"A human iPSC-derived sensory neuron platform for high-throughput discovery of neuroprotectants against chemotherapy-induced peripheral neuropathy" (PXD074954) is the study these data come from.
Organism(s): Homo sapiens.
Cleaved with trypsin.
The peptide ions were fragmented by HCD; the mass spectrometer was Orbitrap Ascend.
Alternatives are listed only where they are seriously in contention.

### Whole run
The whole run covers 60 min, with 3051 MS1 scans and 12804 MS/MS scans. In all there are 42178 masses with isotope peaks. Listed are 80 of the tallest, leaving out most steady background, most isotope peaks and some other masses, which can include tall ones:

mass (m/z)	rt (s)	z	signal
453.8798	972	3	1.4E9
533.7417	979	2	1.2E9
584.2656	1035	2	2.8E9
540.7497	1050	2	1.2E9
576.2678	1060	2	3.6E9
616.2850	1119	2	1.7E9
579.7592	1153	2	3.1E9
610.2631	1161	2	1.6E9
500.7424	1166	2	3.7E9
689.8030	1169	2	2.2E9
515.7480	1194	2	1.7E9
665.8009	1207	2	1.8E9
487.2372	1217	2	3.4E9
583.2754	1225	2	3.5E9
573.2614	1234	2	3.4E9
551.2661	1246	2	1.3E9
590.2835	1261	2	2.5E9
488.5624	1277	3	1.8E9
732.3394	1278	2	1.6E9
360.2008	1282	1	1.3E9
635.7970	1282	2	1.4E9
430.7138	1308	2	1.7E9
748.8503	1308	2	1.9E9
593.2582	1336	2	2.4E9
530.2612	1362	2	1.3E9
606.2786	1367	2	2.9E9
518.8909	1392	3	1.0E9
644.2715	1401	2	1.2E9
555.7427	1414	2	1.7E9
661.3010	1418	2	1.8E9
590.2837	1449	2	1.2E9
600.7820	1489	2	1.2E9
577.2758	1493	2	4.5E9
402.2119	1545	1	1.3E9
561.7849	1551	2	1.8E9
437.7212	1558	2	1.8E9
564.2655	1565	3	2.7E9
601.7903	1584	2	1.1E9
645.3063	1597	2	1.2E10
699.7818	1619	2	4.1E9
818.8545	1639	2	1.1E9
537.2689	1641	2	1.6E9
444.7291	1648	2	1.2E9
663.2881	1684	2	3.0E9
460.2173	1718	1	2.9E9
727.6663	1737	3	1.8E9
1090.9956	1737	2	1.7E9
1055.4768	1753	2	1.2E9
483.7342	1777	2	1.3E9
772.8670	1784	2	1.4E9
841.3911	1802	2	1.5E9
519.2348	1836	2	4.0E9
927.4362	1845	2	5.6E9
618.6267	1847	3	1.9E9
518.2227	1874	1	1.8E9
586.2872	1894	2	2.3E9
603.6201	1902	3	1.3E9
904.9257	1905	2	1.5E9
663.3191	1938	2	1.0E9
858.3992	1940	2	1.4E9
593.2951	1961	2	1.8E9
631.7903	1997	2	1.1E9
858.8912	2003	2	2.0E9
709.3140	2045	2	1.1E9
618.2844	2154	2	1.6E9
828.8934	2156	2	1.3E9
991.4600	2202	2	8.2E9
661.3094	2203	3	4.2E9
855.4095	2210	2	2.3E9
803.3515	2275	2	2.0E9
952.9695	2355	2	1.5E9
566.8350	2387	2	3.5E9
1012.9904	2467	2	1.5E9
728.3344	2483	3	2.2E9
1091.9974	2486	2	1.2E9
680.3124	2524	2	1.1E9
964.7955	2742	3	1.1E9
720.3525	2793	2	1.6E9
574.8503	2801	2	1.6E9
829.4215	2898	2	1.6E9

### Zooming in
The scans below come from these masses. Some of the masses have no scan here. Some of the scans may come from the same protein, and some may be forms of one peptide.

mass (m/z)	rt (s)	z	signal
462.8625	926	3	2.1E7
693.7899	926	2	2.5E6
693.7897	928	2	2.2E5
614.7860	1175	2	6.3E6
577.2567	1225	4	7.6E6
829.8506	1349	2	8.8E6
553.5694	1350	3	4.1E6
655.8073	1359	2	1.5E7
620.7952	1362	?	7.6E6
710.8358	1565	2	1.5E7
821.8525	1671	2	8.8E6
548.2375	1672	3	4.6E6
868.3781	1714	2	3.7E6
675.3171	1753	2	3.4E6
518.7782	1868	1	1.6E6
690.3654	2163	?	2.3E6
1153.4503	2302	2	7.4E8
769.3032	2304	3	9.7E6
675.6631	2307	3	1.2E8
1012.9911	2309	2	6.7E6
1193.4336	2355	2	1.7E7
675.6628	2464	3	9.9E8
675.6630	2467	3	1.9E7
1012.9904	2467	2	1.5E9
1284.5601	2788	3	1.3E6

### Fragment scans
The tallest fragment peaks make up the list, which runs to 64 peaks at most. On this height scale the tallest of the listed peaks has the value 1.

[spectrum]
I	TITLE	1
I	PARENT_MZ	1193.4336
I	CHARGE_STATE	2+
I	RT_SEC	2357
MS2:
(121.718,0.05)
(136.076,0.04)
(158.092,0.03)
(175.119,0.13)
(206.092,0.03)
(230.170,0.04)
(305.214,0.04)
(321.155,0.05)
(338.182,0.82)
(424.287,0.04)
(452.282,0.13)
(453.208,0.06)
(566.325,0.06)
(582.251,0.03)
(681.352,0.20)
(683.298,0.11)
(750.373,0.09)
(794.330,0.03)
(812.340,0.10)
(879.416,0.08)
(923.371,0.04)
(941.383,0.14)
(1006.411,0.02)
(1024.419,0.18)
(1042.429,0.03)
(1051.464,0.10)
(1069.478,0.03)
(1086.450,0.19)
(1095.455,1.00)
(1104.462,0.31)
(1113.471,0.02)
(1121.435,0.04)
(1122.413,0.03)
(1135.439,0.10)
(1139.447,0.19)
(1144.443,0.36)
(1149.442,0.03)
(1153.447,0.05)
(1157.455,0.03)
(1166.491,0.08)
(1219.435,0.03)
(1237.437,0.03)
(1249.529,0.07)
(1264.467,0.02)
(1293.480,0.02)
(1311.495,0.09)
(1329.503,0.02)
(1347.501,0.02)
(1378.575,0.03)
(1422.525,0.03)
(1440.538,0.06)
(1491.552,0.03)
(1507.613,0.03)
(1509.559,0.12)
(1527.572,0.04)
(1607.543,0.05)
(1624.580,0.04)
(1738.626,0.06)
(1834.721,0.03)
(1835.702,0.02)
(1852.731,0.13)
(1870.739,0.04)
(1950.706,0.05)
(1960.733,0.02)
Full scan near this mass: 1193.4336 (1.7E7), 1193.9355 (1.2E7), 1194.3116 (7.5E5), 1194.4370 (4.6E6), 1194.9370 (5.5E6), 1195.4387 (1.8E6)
Ranking:
- (tmtpro)-FNDS(ph)EGDDT(ph)EETEDYR, probability 0.99
Protein: Bcl-2-associated transcription factor 1 (BCLAF1, Q9NYF8)
Labelled peaks: 136.08 Imm-Y, 158.09 y1-17, 175.12 y1, 305.21 whole tag, 321.16 y2-17, 338.18 y2, 424.29 a1, 452.28 b1, 453.21 y3, 566.33 b2, 582.25 y4, 681.35 b3, 683.30 y5, 750.37 b4-98, 794.33 y6-18, 812.34 y6, 879.42 b5-98, 923.37 y7-18, 941.38 y7, 1024.42 y8-98, 1051.46 b7-98, 1139.45 y9-98, 1144.44 precursor-98(2+), 1149.44 b7, 1166.49 b8-98, 1264.47 b8, 1311.50 y11-98, 1347.50 b9-98, 1440.54 y12-98, 1607.54 y13-98, 1950.71 b14-98

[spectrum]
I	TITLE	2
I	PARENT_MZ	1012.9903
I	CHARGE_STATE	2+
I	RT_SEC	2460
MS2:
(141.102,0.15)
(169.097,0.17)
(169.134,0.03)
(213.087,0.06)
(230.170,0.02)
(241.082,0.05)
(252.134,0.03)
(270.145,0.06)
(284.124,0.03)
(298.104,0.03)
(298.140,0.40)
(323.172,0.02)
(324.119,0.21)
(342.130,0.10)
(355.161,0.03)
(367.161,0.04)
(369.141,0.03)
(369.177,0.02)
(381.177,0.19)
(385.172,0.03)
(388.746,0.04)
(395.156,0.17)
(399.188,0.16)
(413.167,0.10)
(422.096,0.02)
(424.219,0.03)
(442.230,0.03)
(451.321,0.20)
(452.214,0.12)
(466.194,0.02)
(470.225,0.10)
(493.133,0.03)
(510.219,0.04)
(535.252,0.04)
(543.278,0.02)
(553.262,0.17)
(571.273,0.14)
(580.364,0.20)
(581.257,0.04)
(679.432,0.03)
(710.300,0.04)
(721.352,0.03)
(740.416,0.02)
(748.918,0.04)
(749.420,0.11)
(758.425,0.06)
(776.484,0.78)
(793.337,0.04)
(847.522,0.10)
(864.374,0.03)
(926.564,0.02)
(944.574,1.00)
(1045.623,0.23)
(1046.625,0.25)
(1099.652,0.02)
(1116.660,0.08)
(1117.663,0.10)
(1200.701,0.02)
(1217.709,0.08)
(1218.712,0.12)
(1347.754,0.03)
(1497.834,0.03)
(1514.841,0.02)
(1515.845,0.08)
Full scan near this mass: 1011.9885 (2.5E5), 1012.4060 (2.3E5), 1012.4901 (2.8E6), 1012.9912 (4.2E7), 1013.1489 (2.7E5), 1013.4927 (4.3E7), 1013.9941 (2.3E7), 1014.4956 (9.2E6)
Ranking:
- (ac)-S(ph)ETAPAETATPAPVEK(tmtpro), probability 0.95
- (ac)-SET(ph)APAETATPAPVEK(tmtpro), probability 0.05
Too few site-determining ions to place the modification firmly.
Protein: Histone H1.5 (H1-5, P16401)
Labelled peaks for the leading candidate: 141.10 internal AP-28, 169.10 internal AP, 241.08 b2-98, 252.13 internal TAP-18, 270.15 internal TAP, 298.14 internal PAE, 342.13 b3-98, 369.18 internal APAE, 399.19 internal ETAP, 413.17 b4-98, 422.10 b3-18, 451.32 y1, 470.23 internal PAETA, 493.13 b4-18, 510.22 b5-98, 571.27 internal PAETAT, 580.36 y2, 581.26 b6-98, 679.43 y3, 710.30 b7-98, 748.92 y12-18(2+), 776.48 y4, 847.52 y5, 926.56 y6-18, 944.57 y6, 1045.62 y7, 1046.63 y7+i, 1116.66 y8, 1117.66 y8+i, 1217.71 y9, 1514.84 y12

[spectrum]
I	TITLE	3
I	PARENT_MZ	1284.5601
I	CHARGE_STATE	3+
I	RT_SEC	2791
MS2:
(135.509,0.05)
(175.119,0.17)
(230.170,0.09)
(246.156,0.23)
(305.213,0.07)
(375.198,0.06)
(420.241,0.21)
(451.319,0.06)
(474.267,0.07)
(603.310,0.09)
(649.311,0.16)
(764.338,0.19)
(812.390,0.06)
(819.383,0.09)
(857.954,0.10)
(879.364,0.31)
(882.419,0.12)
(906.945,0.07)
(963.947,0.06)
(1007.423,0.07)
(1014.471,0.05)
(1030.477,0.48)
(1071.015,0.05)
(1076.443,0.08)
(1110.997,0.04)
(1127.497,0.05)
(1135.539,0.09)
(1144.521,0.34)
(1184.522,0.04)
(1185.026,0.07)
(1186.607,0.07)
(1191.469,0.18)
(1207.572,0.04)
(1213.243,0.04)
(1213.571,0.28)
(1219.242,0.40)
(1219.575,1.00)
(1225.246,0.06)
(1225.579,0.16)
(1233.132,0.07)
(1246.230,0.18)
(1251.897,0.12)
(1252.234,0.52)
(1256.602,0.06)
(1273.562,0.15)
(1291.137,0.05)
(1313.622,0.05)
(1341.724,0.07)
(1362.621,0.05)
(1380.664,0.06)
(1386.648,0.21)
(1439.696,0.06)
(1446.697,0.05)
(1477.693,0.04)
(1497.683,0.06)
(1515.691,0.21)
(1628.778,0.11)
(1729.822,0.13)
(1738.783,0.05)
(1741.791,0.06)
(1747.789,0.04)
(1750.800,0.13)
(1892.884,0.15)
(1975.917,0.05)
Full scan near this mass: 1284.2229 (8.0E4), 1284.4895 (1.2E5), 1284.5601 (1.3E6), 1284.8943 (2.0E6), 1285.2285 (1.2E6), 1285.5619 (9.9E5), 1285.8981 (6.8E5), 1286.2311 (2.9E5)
Ranking:
- (tmtpro)-DNDDDQS(ph)DK(tmtpro)GT(ph)YTIELENPNSEEVEAR, probability 0.98
Protein: Centrosomal protein of 170 kDa (CEP170, Q5SW79)
Labelled peaks: 175.12 y1, 246.16 y2, 305.21 whole tag, 375.20 y3, 420.24 b1, 474.27 y4, 603.31 y5, 649.31 b3, 764.34 b4, 812.39 b9-98(2+), 819.38 y7, 879.36 b5, 1007.42 b6, 1030.48 y9, 1076.44 b7-98, 1127.50 y10-17, 1144.52 y10, 1184.52 b15-98(2+), 1185.03 b15-98(2+)+i, 1191.47 b8-98, 1233.13 y19-98(2+), 1251.90 precursor-98(3+), 1252.23 precursor-98(3+)+i, 1273.56 y11, 1362.62 b18-98(2+), 1386.65 y12, 1497.68 y13-18, 1515.69 y13, 1628.78 y14, 1729.82 y15, 1892.88 y16, 1975.92 y17-98

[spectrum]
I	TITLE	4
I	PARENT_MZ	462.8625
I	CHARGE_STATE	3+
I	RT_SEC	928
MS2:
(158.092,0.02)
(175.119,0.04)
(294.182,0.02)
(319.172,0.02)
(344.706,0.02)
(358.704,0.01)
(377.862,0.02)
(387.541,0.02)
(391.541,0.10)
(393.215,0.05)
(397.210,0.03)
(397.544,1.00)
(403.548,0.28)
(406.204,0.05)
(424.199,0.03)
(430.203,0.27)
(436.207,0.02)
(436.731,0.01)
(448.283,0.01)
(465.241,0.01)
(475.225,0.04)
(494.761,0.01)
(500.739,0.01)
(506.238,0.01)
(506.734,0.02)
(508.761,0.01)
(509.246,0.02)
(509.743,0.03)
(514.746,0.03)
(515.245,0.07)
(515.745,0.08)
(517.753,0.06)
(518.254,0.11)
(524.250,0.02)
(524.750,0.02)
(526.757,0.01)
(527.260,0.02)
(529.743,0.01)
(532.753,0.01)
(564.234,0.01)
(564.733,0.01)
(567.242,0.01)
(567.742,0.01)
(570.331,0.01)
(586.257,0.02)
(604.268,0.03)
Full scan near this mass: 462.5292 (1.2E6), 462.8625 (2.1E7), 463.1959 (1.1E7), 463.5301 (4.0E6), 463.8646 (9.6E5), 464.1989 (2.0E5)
Ranking:
- (tmtpro)-GS(ph)RES(ph)SGSR, probability 0.90
- (tmtpro)-GS(ph)RESS(ph)GSR, probability 0.05
Too few site-determining ions to place the modification firmly.
Protein: Bcl-2-associated transcription factor 1 (BCLAF1, Q9NYF8)
Labelled peaks for the leading candidate: 158.09 y1-17, 175.12 y1, 294.18 b3-98(2+), 319.17 y3, 358.70 b4-98(2+), 406.20 y4, 430.20 precursor-98(3+), 475.23 y5-98, 604.27 y6-98

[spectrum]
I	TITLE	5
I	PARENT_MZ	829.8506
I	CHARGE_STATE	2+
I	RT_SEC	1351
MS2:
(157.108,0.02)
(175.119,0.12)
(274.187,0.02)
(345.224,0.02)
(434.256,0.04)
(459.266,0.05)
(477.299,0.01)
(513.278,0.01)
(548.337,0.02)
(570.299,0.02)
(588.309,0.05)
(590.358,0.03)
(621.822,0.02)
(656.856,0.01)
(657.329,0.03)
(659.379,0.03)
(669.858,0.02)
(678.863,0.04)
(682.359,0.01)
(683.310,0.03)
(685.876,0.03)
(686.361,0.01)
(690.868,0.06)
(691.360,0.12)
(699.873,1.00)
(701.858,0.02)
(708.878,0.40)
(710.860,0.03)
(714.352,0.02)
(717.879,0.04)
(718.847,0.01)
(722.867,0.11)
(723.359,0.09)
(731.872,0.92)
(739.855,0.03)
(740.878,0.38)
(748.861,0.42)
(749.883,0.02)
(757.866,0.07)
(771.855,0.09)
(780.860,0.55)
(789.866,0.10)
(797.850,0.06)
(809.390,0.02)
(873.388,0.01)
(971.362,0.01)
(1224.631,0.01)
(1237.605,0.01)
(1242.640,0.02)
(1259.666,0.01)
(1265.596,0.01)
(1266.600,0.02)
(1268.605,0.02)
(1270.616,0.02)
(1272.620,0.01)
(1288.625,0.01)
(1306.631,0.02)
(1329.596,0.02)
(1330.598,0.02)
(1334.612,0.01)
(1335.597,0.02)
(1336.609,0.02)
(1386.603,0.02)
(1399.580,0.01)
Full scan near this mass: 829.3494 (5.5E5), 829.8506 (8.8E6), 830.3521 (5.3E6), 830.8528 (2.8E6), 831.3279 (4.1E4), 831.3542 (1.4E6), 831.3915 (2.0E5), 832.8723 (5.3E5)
Ranking:
- (tmtpro)-ERS(ph)M(ox)S(ph)ENAVR, probability 0.99
Protein: Mitochondrial fission factor (MFF, Q9GZY8)
Labelled peaks: 157.11 y1-18, 175.12 y1, 274.19 y2, 345.22 y3, 434.26 b1, 459.27 y4, 570.30 y5-18, 588.31 y5, 590.36 b2, 657.33 y6-98, 659.38 b3-98, 780.86 precursor-98(2+), 797.85 precursor-64(2+), 971.36 y8-98, 1386.60 b9-98

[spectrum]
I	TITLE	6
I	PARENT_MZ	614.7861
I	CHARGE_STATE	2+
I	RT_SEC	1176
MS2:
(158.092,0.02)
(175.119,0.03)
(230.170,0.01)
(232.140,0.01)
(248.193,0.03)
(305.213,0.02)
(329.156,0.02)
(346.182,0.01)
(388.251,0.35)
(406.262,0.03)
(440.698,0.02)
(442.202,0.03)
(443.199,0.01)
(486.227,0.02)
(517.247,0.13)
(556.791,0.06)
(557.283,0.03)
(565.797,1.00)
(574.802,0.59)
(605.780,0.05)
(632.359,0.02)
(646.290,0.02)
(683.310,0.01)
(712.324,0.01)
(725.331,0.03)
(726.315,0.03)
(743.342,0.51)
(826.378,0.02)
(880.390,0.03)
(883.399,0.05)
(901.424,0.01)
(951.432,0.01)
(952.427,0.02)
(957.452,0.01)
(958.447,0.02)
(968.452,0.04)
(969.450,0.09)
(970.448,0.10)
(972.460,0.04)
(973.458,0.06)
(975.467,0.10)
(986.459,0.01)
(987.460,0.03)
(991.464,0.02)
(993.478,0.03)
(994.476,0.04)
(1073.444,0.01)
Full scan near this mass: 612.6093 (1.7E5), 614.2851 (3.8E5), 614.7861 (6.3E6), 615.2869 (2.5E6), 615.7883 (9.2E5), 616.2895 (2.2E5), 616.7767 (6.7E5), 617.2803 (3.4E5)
Ranking:
- (tmtpro)-T(ph)PEGNNGR, probability 0.99
Protein: Centrosomal protein of 170 kDa (CEP170, Q5SW79) (or a close relative)
Labelled peaks: 158.09 y1-17, 175.12 y1, 232.14 y2, 305.21 whole tag, 329.16 y3-17, 346.18 y3, 443.20 y4-17, 486.23 b1, 517.25 y5, 565.80 precursor-98(2+), 605.78 precursor-18(2+), 646.29 y6, 712.32 b3, 725.33 y7-18, 726.32 y7-17, 743.34 y7

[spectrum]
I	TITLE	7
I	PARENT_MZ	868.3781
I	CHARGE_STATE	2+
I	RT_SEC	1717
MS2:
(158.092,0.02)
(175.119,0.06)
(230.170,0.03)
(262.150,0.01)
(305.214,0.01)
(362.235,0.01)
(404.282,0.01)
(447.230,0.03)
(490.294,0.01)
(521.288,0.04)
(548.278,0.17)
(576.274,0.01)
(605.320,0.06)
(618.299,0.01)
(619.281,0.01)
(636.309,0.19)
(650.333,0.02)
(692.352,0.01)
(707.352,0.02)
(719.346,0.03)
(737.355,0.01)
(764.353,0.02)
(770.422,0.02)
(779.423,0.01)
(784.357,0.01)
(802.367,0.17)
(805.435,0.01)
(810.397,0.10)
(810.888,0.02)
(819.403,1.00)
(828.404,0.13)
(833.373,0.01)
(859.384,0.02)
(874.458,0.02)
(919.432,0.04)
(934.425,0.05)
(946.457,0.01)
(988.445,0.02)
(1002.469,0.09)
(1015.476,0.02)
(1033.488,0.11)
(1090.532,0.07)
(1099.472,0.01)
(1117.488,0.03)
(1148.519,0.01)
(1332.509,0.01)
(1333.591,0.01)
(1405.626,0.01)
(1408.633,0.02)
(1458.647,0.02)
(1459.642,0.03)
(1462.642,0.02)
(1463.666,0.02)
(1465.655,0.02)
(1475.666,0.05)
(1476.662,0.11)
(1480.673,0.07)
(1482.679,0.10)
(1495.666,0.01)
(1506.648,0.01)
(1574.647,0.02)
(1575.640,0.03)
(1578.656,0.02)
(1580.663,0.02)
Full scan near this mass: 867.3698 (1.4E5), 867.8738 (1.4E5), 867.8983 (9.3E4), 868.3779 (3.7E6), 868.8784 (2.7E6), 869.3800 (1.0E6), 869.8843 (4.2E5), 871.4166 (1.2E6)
Ranking:
- (tmtpro)-TDEGPDT(ph)PSYNR, probability 0.99
Protein: Centrosomal protein of 170 kDa (CEP170, Q5SW79)
Labelled peaks: 158.09 y1-17, 175.12 y1, 305.21 whole tag, 521.29 b2, 618.30 y5-18, 619.28 y5-17, 636.31 y5, 650.33 b3, 707.35 b4, 719.35 y6-98, 919.43 b6, 988.45 y9-98, 1002.47 b7-98, 1117.49 y10-98, 1463.67 b11-98

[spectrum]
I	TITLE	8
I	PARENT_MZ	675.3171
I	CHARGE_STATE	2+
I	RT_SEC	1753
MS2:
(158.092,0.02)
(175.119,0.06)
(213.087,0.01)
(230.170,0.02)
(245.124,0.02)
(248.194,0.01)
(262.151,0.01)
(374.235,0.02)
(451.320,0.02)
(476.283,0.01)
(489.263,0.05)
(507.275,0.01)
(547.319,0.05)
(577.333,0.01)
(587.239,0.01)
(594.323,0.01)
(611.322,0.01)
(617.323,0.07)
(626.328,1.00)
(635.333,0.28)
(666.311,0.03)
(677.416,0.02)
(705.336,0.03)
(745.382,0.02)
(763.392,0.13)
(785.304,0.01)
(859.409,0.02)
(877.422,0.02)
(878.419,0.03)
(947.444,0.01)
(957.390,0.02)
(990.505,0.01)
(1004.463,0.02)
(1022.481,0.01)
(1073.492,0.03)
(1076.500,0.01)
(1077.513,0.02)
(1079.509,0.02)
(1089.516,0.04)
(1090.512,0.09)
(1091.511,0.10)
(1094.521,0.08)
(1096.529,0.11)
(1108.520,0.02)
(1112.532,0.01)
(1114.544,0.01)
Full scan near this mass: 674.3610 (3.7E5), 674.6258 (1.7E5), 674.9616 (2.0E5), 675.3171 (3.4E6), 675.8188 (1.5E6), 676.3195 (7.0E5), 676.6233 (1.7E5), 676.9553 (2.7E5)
Ranking:
- (tmtpro)-S(ph)DSEATISR, probability 0.99
Protein: Centrosomal protein of 170 kDa (CEP170, Q5SW79)
Labelled peaks: 158.09 y1-17, 175.12 y1, 245.12 y2-17, 262.15 y2, 476.28 y4, 489.26 b2-98, 547.32 y5, 587.24 b2, 626.33 precursor-98(2+), 666.31 precursor-18(2+), 705.34 b4-98, 745.38 y7-18, 763.39 y7, 785.30 b4-18, 877.42 b6-98, 878.42 y8, 957.39 b6-18, 990.51 b7-98

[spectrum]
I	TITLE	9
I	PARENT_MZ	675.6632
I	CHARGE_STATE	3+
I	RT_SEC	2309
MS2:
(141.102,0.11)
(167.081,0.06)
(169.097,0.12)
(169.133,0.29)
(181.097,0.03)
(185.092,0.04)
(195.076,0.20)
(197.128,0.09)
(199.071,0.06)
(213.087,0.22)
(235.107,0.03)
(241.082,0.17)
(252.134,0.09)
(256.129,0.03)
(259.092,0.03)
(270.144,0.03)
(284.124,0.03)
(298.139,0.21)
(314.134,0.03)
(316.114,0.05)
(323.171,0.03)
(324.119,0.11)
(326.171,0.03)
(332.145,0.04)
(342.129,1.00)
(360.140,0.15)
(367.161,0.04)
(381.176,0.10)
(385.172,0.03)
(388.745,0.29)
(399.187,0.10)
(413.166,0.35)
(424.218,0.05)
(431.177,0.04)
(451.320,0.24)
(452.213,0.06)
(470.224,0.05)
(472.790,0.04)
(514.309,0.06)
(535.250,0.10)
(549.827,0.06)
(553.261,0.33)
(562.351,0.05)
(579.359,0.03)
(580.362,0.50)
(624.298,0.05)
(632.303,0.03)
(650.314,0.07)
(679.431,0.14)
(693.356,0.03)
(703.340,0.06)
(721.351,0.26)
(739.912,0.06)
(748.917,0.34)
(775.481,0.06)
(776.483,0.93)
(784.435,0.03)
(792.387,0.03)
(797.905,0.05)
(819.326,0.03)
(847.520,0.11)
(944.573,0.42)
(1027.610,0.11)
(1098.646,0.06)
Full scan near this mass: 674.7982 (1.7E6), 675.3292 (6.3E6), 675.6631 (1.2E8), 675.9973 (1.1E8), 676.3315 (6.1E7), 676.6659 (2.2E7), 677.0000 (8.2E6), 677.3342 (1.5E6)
Same neutral mass as scan 2, at another charge, but 3 min earlier. A modification may sit on another residue here, which would move the fragments between the two sites. The peaks in common include scan 2's y1, y2, y3, y4, y5 and y6.
Ranking:
- (ac)-SETAPAETAT(ph)PAPVEK(tmtpro), probability 0.99
Protein: Histone H1.5 (H1-5, P16401)
Labelled peaks: 141.10 internal AP-28, 169.10 internal AP, 169.13 internal PV-28, 197.13 internal PV, 241.08 b2-18, 252.13 internal TAP-18, 259.09 b2, 270.14 internal TAP, 298.14 internal PAE, 326.17 internal PVE, 332.15 a3, 342.13 b3-18, 360.14 b3, 388.75 y4(2+), 399.19 internal ETAP, 413.17 b4-18, 431.18 b4, 451.32 y1, 470.22 internal PAETA, 472.79 y6(2+), 514.31 y7-98(2+), 549.83 y8-98(2+), 562.35 y2-18, 580.36 y2, 679.43 y3, 748.92 y12-98(2+), 776.48 y4, 784.44 y13-98(2+), 797.91 y12(2+), 847.52 y5, 944.57 y6, 1027.61 y7-98, 1098.65 y8-98

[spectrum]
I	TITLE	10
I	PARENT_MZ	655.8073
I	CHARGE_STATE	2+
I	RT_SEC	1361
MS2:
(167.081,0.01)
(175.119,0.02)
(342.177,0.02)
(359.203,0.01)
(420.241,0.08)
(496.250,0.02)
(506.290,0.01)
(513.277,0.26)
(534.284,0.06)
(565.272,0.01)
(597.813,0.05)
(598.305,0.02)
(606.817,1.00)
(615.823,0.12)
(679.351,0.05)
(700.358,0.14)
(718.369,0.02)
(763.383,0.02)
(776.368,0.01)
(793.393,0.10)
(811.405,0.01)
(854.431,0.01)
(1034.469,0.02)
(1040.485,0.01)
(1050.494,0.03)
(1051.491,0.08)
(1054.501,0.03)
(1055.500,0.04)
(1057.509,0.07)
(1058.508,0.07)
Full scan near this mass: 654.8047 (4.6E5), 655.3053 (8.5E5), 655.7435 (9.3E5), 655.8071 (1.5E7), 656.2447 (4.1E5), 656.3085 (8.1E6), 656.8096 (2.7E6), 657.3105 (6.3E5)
Ranking:
- (tmtpro)-DNPS(ph)PGPSR, probability 0.99
Protein: Cell death regulator Aven (AVEN, Q9NQS1)
Labelled peaks: 175.12 y1, 342.18 y3-17, 359.20 y3, 420.24 b1, 496.25 y5-17, 506.29 a2, 513.28 y5, 534.28 b2, 606.82 precursor-98(2+), 679.35 y7-98, 700.36 b4-98, 793.39 y8-98, 854.43 b6-98

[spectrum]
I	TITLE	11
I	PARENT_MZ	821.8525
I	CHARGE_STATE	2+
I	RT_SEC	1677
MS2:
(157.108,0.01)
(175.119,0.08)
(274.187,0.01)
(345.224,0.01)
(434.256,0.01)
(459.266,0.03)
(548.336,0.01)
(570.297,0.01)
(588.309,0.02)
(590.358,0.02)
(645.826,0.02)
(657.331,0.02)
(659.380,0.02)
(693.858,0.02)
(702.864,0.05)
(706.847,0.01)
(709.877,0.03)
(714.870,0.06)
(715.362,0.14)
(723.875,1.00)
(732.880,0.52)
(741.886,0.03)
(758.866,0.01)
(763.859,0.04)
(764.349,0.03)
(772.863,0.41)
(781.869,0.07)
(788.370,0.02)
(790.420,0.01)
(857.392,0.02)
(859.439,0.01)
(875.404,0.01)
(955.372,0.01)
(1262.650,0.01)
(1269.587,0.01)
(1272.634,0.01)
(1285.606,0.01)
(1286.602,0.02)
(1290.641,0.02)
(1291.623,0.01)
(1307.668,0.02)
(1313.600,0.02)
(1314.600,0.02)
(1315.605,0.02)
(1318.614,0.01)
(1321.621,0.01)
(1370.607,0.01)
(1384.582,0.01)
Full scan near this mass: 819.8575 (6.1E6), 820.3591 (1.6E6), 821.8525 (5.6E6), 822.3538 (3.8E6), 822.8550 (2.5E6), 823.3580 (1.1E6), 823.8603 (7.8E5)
Against scan 5, this peptide measures about 16.00 Da lighter. Recurring here: that scan's b1, b2, y1, y2, y3, y4 and y5.
Ranking:
- (tmtpro)-ERS(ph)MS(ph)ENAVR, probability 0.99
Protein: Mitochondrial fission factor (MFF, Q9GZY8)
Labelled peaks: 157.11 y1-18, 175.12 y1, 274.19 y2, 345.22 y3, 434.26 b1, 459.27 y4, 570.30 y5-18, 588.31 y5, 590.36 b2, 657.33 y6-98, 659.38 b3-98, 772.86 precursor-98(2+), 788.37 y7-98, 790.42 b4-98, 955.37 y8-98, 1370.61 b9-98

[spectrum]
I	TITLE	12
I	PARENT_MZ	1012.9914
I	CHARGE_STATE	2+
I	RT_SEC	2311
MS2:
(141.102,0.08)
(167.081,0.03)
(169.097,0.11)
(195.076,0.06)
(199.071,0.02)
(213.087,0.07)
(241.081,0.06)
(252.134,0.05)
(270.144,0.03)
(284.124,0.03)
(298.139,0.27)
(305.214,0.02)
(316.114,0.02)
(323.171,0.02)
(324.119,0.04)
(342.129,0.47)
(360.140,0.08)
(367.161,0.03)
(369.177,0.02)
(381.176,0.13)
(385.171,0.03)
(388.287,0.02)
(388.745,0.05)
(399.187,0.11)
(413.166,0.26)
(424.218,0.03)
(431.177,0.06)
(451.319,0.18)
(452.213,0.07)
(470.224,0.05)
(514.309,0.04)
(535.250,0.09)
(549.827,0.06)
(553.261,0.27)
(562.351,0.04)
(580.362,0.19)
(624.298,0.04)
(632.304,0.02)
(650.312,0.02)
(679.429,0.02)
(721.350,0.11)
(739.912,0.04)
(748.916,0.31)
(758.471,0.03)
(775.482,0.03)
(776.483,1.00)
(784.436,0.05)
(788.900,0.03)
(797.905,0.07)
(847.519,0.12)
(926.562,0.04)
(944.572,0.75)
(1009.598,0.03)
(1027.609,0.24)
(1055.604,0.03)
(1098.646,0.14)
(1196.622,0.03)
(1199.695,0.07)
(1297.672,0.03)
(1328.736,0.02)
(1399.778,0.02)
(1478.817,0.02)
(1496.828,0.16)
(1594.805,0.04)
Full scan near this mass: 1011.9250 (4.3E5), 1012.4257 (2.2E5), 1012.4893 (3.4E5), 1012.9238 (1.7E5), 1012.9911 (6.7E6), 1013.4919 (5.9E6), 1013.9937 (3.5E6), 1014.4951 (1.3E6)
The same neutral mass as scan 9, in a different charge state and at about the same time. The peaks in common include scan 9's b4, y1, y2, y3, y4, y5, y6 and y12(2+).
Ranking:
- (ac)-SETAPAETAT(ph)PAPVEK(tmtpro), probability 0.99
Protein: Histone H1.5 (H1-5, P16401)
Labelled peaks: 141.10 internal AP-28, 169.10 internal AP, 241.08 b2-18, 252.13 internal TAP-18, 270.14 internal TAP, 298.14 internal PAE, 305.21 whole tag, 342.13 b3-18, 360.14 b3, 369.18 internal APAE, 399.19 internal ETAP, 413.17 b4-18, 431.18 b4, 451.32 y1, 470.22 internal PAETA, 549.83 y8-98(2+), 562.35 y2-18, 580.36 y2, 679.43 y3, 748.92 y12-98(2+), 758.47 y4-18, 776.48 y4, 784.44 y13-98(2+), 788.90 y12-18(2+), 797.91 y12(2+), 847.52 y5, 926.56 y6-18, 944.57 y6, 1027.61 y7-98, 1098.65 y8-98, 1196.62 y8, 1199.70 y9-98, 1297.67 y9, 1328.74 y10-98, 1399.78 y11-98, 1496.83 y12-98, 1594.81 y12

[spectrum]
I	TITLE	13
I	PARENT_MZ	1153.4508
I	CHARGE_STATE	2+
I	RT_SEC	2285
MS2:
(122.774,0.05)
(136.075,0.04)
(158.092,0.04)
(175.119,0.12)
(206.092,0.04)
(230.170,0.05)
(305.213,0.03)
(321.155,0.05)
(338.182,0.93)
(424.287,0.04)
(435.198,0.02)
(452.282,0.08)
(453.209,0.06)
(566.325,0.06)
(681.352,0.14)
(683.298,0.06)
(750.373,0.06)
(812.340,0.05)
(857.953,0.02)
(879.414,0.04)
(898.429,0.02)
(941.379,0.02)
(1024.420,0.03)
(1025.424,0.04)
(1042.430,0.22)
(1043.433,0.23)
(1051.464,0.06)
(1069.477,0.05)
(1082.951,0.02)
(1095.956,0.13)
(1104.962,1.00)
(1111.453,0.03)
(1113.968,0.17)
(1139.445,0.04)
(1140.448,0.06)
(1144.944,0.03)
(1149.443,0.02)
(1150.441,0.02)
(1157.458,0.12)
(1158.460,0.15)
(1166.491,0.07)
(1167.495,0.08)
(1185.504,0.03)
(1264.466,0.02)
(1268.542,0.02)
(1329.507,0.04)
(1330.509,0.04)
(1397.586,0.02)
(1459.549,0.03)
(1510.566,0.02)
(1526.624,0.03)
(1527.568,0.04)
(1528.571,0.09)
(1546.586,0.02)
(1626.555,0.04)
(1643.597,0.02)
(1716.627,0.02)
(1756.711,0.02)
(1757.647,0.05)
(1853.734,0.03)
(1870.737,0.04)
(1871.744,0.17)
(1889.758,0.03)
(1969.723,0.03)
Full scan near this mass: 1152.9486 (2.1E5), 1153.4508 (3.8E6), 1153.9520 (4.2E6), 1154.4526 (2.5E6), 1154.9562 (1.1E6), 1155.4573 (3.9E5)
Against scan 1, this peptide measures about 79.97 Da lighter. The peaks in common include scan 1's b7, b8, y1, y2, y3, y5, y6 and y7.
Ranking:
- (tmtpro)-FNDS(ph)EGDDTEETEDYR, probability 0.99
Protein: Bcl-2-associated transcription factor 1 (BCLAF1, Q9NYF8)
Labelled peaks: 136.08 Imm-Y, 158.09 y1-17, 175.12 y1, 305.21 whole tag, 321.16 y2-17, 338.18 y2, 424.29 a1, 435.20 y3-18, 452.28 b1, 453.21 y3, 566.33 b2, 681.35 b3, 683.30 y5, 750.37 b4-98, 812.34 y6, 879.41 b5-98, 941.38 y7, 1024.42 y8-18, 1025.42 y8-18+i, 1042.43 y8, 1043.43 y8+i, 1051.46 b7-98, 1139.45 y9-18, 1144.94 precursor-17(2+), 1149.44 b7, 1150.44 b7+i, 1157.46 y9, 1158.46 y9+i, 1166.49 b8-98, 1167.50 b8-98+i, 1264.47 b8, 1329.51 y11, 1330.51 y11+i, 1527.57 y13-98, 1870.74 b14-98

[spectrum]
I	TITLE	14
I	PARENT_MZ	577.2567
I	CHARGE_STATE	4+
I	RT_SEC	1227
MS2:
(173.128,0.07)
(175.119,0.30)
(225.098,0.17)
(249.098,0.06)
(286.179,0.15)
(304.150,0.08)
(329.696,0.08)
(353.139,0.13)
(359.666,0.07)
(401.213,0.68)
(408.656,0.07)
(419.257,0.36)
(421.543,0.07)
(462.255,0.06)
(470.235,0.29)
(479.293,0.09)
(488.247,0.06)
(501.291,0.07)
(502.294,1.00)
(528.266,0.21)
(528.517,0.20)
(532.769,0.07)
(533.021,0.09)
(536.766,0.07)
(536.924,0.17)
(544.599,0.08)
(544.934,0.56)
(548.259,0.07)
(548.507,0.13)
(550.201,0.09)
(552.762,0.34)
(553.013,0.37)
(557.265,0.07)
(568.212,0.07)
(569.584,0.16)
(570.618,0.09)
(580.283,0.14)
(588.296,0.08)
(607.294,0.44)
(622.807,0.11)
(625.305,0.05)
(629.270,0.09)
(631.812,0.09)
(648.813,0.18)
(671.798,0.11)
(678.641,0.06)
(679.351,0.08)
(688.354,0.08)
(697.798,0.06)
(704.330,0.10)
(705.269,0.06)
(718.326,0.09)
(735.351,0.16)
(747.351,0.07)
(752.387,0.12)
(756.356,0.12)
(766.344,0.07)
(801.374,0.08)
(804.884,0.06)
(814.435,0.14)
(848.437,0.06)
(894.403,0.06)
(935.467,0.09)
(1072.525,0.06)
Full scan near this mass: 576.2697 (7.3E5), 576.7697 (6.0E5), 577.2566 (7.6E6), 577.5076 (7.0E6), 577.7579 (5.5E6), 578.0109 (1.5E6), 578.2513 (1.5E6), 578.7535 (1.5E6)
Ranking:
- (tmtpro)-NT(ph)PSQHSHSIQHS(ph)PER, probability 0.99
Protein: Bcl-2-associated transcription factor 1 (BCLAF1, Q9NYF8)
Labelled peaks: 175.12 y1, 225.10 internal HS, 304.15 y5-98(2+), 353.14 y5(2+), 401.21 y3, 408.66 y6-17(2+), 419.26 b1, 470.24 y4-98, 502.29 b2-98, 536.77 y9-98(2+), 550.20 y4-18, 552.76 precursor-98(4+), 553.01 precursor-98(4+)+i, 568.21 y4, 569.58 y14(3+), 580.28 y10-98(2+), 588.30 b8-98(2+), 607.29 y5-98, 629.27 y10(2+), 631.81 b9-98(2+), 648.81 y11-98(2+), 671.80 b9-18(2+), 688.35 b10-98(2+), 697.80 y11(2+), 705.27 y5, 735.35 y6-98, 752.39 b11-98(2+), 756.36 y13-98(2+), 766.34 b4-18, 801.37 b11(2+), 804.88 y14-98(2+), 814.44 b5-98, 848.44 y7-98, 894.40 b5-18, 935.47 y8-98, 1072.53 y9-98

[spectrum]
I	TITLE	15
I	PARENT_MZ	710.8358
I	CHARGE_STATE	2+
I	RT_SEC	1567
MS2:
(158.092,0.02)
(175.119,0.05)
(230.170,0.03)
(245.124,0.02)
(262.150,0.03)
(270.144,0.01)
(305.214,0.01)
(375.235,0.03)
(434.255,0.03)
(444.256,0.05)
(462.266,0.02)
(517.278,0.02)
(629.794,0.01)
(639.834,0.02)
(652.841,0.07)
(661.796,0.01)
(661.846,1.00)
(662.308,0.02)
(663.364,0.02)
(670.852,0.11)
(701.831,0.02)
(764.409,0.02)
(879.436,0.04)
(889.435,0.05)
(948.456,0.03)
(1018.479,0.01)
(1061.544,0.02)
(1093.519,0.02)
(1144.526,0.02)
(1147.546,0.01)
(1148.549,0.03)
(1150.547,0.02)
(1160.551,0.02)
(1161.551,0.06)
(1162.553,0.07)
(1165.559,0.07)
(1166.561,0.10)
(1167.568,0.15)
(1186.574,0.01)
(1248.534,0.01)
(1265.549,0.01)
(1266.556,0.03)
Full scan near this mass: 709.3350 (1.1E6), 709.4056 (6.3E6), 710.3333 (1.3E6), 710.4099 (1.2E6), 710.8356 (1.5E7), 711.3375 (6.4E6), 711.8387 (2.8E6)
Ranking:
- (tmtpro)-ETQTDS(ph)ISR, probability 0.99
Protein: Protein phosphatase 1 regulatory subunit 12A (PPP1R12A, O14974)
Labelled peaks: 158.09 y1-17, 175.12 y1, 245.12 y2-17, 262.15 y2, 305.21 whole tag, 375.24 y3, 434.26 b1, 444.26 y4-98, 661.85 precursor-98(2+), 663.36 b3, 701.83 precursor-18(2+), 764.41 b4, 879.44 b5, 889.44 y8-98, 948.46 b6-98, 1061.54 b7-98

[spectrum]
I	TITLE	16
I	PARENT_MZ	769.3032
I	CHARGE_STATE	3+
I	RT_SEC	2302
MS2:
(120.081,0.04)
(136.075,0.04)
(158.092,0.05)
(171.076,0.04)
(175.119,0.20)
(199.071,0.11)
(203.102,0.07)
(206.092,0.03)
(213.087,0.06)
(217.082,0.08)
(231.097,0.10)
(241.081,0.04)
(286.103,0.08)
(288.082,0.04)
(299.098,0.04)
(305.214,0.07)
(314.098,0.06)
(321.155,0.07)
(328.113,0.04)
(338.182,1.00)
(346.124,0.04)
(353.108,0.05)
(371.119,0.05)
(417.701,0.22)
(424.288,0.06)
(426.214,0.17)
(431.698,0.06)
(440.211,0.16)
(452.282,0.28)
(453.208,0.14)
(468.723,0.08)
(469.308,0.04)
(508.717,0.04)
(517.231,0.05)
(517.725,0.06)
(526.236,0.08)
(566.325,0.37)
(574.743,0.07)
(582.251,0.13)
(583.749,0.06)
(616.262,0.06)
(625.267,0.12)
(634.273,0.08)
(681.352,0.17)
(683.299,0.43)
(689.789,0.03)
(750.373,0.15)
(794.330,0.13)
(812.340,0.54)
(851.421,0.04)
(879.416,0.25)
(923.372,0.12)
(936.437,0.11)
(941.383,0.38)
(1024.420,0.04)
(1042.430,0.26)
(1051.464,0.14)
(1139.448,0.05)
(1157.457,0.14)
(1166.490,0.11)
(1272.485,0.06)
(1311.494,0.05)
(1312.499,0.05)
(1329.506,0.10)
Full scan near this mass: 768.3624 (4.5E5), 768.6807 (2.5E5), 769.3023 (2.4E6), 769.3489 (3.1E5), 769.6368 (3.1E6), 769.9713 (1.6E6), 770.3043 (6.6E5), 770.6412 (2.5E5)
Same neutral mass as scan 13, at another charge and at about the same time. Shared peaks include scan 13's y2, y3, y5, y6, y7, y8, y9 and y11.
Ranking:
- (tmtpro)-FNDS(ph)EGDDTEETEDYR, probability 0.99
Protein: Bcl-2-associated transcription factor 1 (BCLAF1, Q9NYF8)
Labelled peaks: 120.08 Imm-F, 136.08 Imm-Y, 158.09 y1-17, 175.12 y1, 199.07 internal DT-18, 203.10 internal TE-28, 213.09 internal TE-18, 217.08 internal DT, 231.10 internal TE, 288.08 internal GDD, 305.21 whole tag, 321.16 y2-17, 328.11 internal DTE-18, 338.18 y2, 346.12 internal DTE, 424.29 a1, 452.28 b1, 453.21 y3, 566.33 b2, 582.25 y4, 681.35 b3, 683.30 y5, 750.37 b4-98, 794.33 y6-18, 812.34 y6, 879.42 b5-98, 923.37 y7-18, 936.44 b6-98, 941.38 y7, 1024.42 y8-18, 1042.43 y8, 1051.46 b7-98, 1139.45 y9-18, 1157.46 y9, 1166.49 b8-98, 1272.49 y10, 1311.49 y11-18, 1312.50 y11-18+i, 1329.51 y11

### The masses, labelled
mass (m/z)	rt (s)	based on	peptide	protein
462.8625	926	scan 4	(tmtpro)-GS(ph)RES(ph)SGSR (site uncertain)	BCLAF1
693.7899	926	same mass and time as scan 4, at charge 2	(tmtpro)-GS(ph)RES(ph)SGSR (site uncertain)	BCLAF1
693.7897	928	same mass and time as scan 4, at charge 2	(tmtpro)-GS(ph)RES(ph)SGSR (site uncertain)	BCLAF1
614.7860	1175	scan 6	(tmtpro)-T(ph)PEGNNGR	CEP170 (or a close relative)
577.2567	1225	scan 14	(tmtpro)-NT(ph)PSQHSHSIQHS(ph)PER	BCLAF1
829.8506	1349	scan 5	(tmtpro)-ERS(ph)M(ox)S(ph)ENAVR	MFF
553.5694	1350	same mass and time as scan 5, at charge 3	(tmtpro)-ERS(ph)M(ox)S(ph)ENAVR	MFF
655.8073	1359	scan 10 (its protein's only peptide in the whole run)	(tmtpro)-DNPS(ph)PGPSR	AVEN (rests on one peptide)
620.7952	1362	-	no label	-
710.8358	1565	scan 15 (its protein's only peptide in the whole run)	(tmtpro)-ETQTDS(ph)ISR	PPP1R12A (rests on one peptide)
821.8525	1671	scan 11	(tmtpro)-ERS(ph)MS(ph)ENAVR	MFF
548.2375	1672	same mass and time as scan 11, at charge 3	(tmtpro)-ERS(ph)MS(ph)ENAVR	MFF
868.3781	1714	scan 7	(tmtpro)-TDEGPDT(ph)PSYNR	CEP170
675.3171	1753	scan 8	(tmtpro)-S(ph)DSEATISR	CEP170
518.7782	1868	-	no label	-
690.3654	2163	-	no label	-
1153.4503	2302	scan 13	(tmtpro)-FNDS(ph)EGDDTEETEDYR	BCLAF1
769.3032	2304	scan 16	(tmtpro)-FNDS(ph)EGDDTEETEDYR	BCLAF1
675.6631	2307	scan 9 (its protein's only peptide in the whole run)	(ac)-SETAPAETAT(ph)PAPVEK(tmtpro)	H1-5 (rests on one peptide)
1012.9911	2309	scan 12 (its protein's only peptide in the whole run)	(ac)-SETAPAETAT(ph)PAPVEK(tmtpro)	H1-5 (rests on one peptide)
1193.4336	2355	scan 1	(tmtpro)-FNDS(ph)EGDDT(ph)EETEDYR	BCLAF1
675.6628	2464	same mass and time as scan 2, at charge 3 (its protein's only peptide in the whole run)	(ac)-S(ph)ETAPAETATPAPVEK(tmtpro) (site uncertain)	H1-5 (rests on one peptide)
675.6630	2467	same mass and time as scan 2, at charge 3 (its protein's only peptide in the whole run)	(ac)-S(ph)ETAPAETATPAPVEK(tmtpro) (site uncertain)	H1-5 (rests on one peptide)
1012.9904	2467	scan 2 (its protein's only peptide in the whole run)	(ac)-S(ph)ETAPAETATPAPVEK(tmtpro) (site uncertain)	H1-5 (rests on one peptide)
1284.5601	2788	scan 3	(tmtpro)-DNDDDQS(ph)DK(tmtpro)GT(ph)YTIELENPNSEEVEAR	CEP170

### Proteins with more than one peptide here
- Scans 1, 4, 13, 14 and 16: 3 peptides of Bcl-2-associated transcription factor 1 (BCLAF1, Q9NYF8). These scans cover residues 256-271, 394-409 and 713-721 of its 920 residues.
- Scans 3, 6, 7 and 8: 4 peptides of Centrosomal protein of 170 kDa (CEP170, Q5SW79). These scans cover residues 491-517, 914-925, 1165-1173 and 1376-1383 of its 1584 residues. 1 of the peptides could also come from a close relative.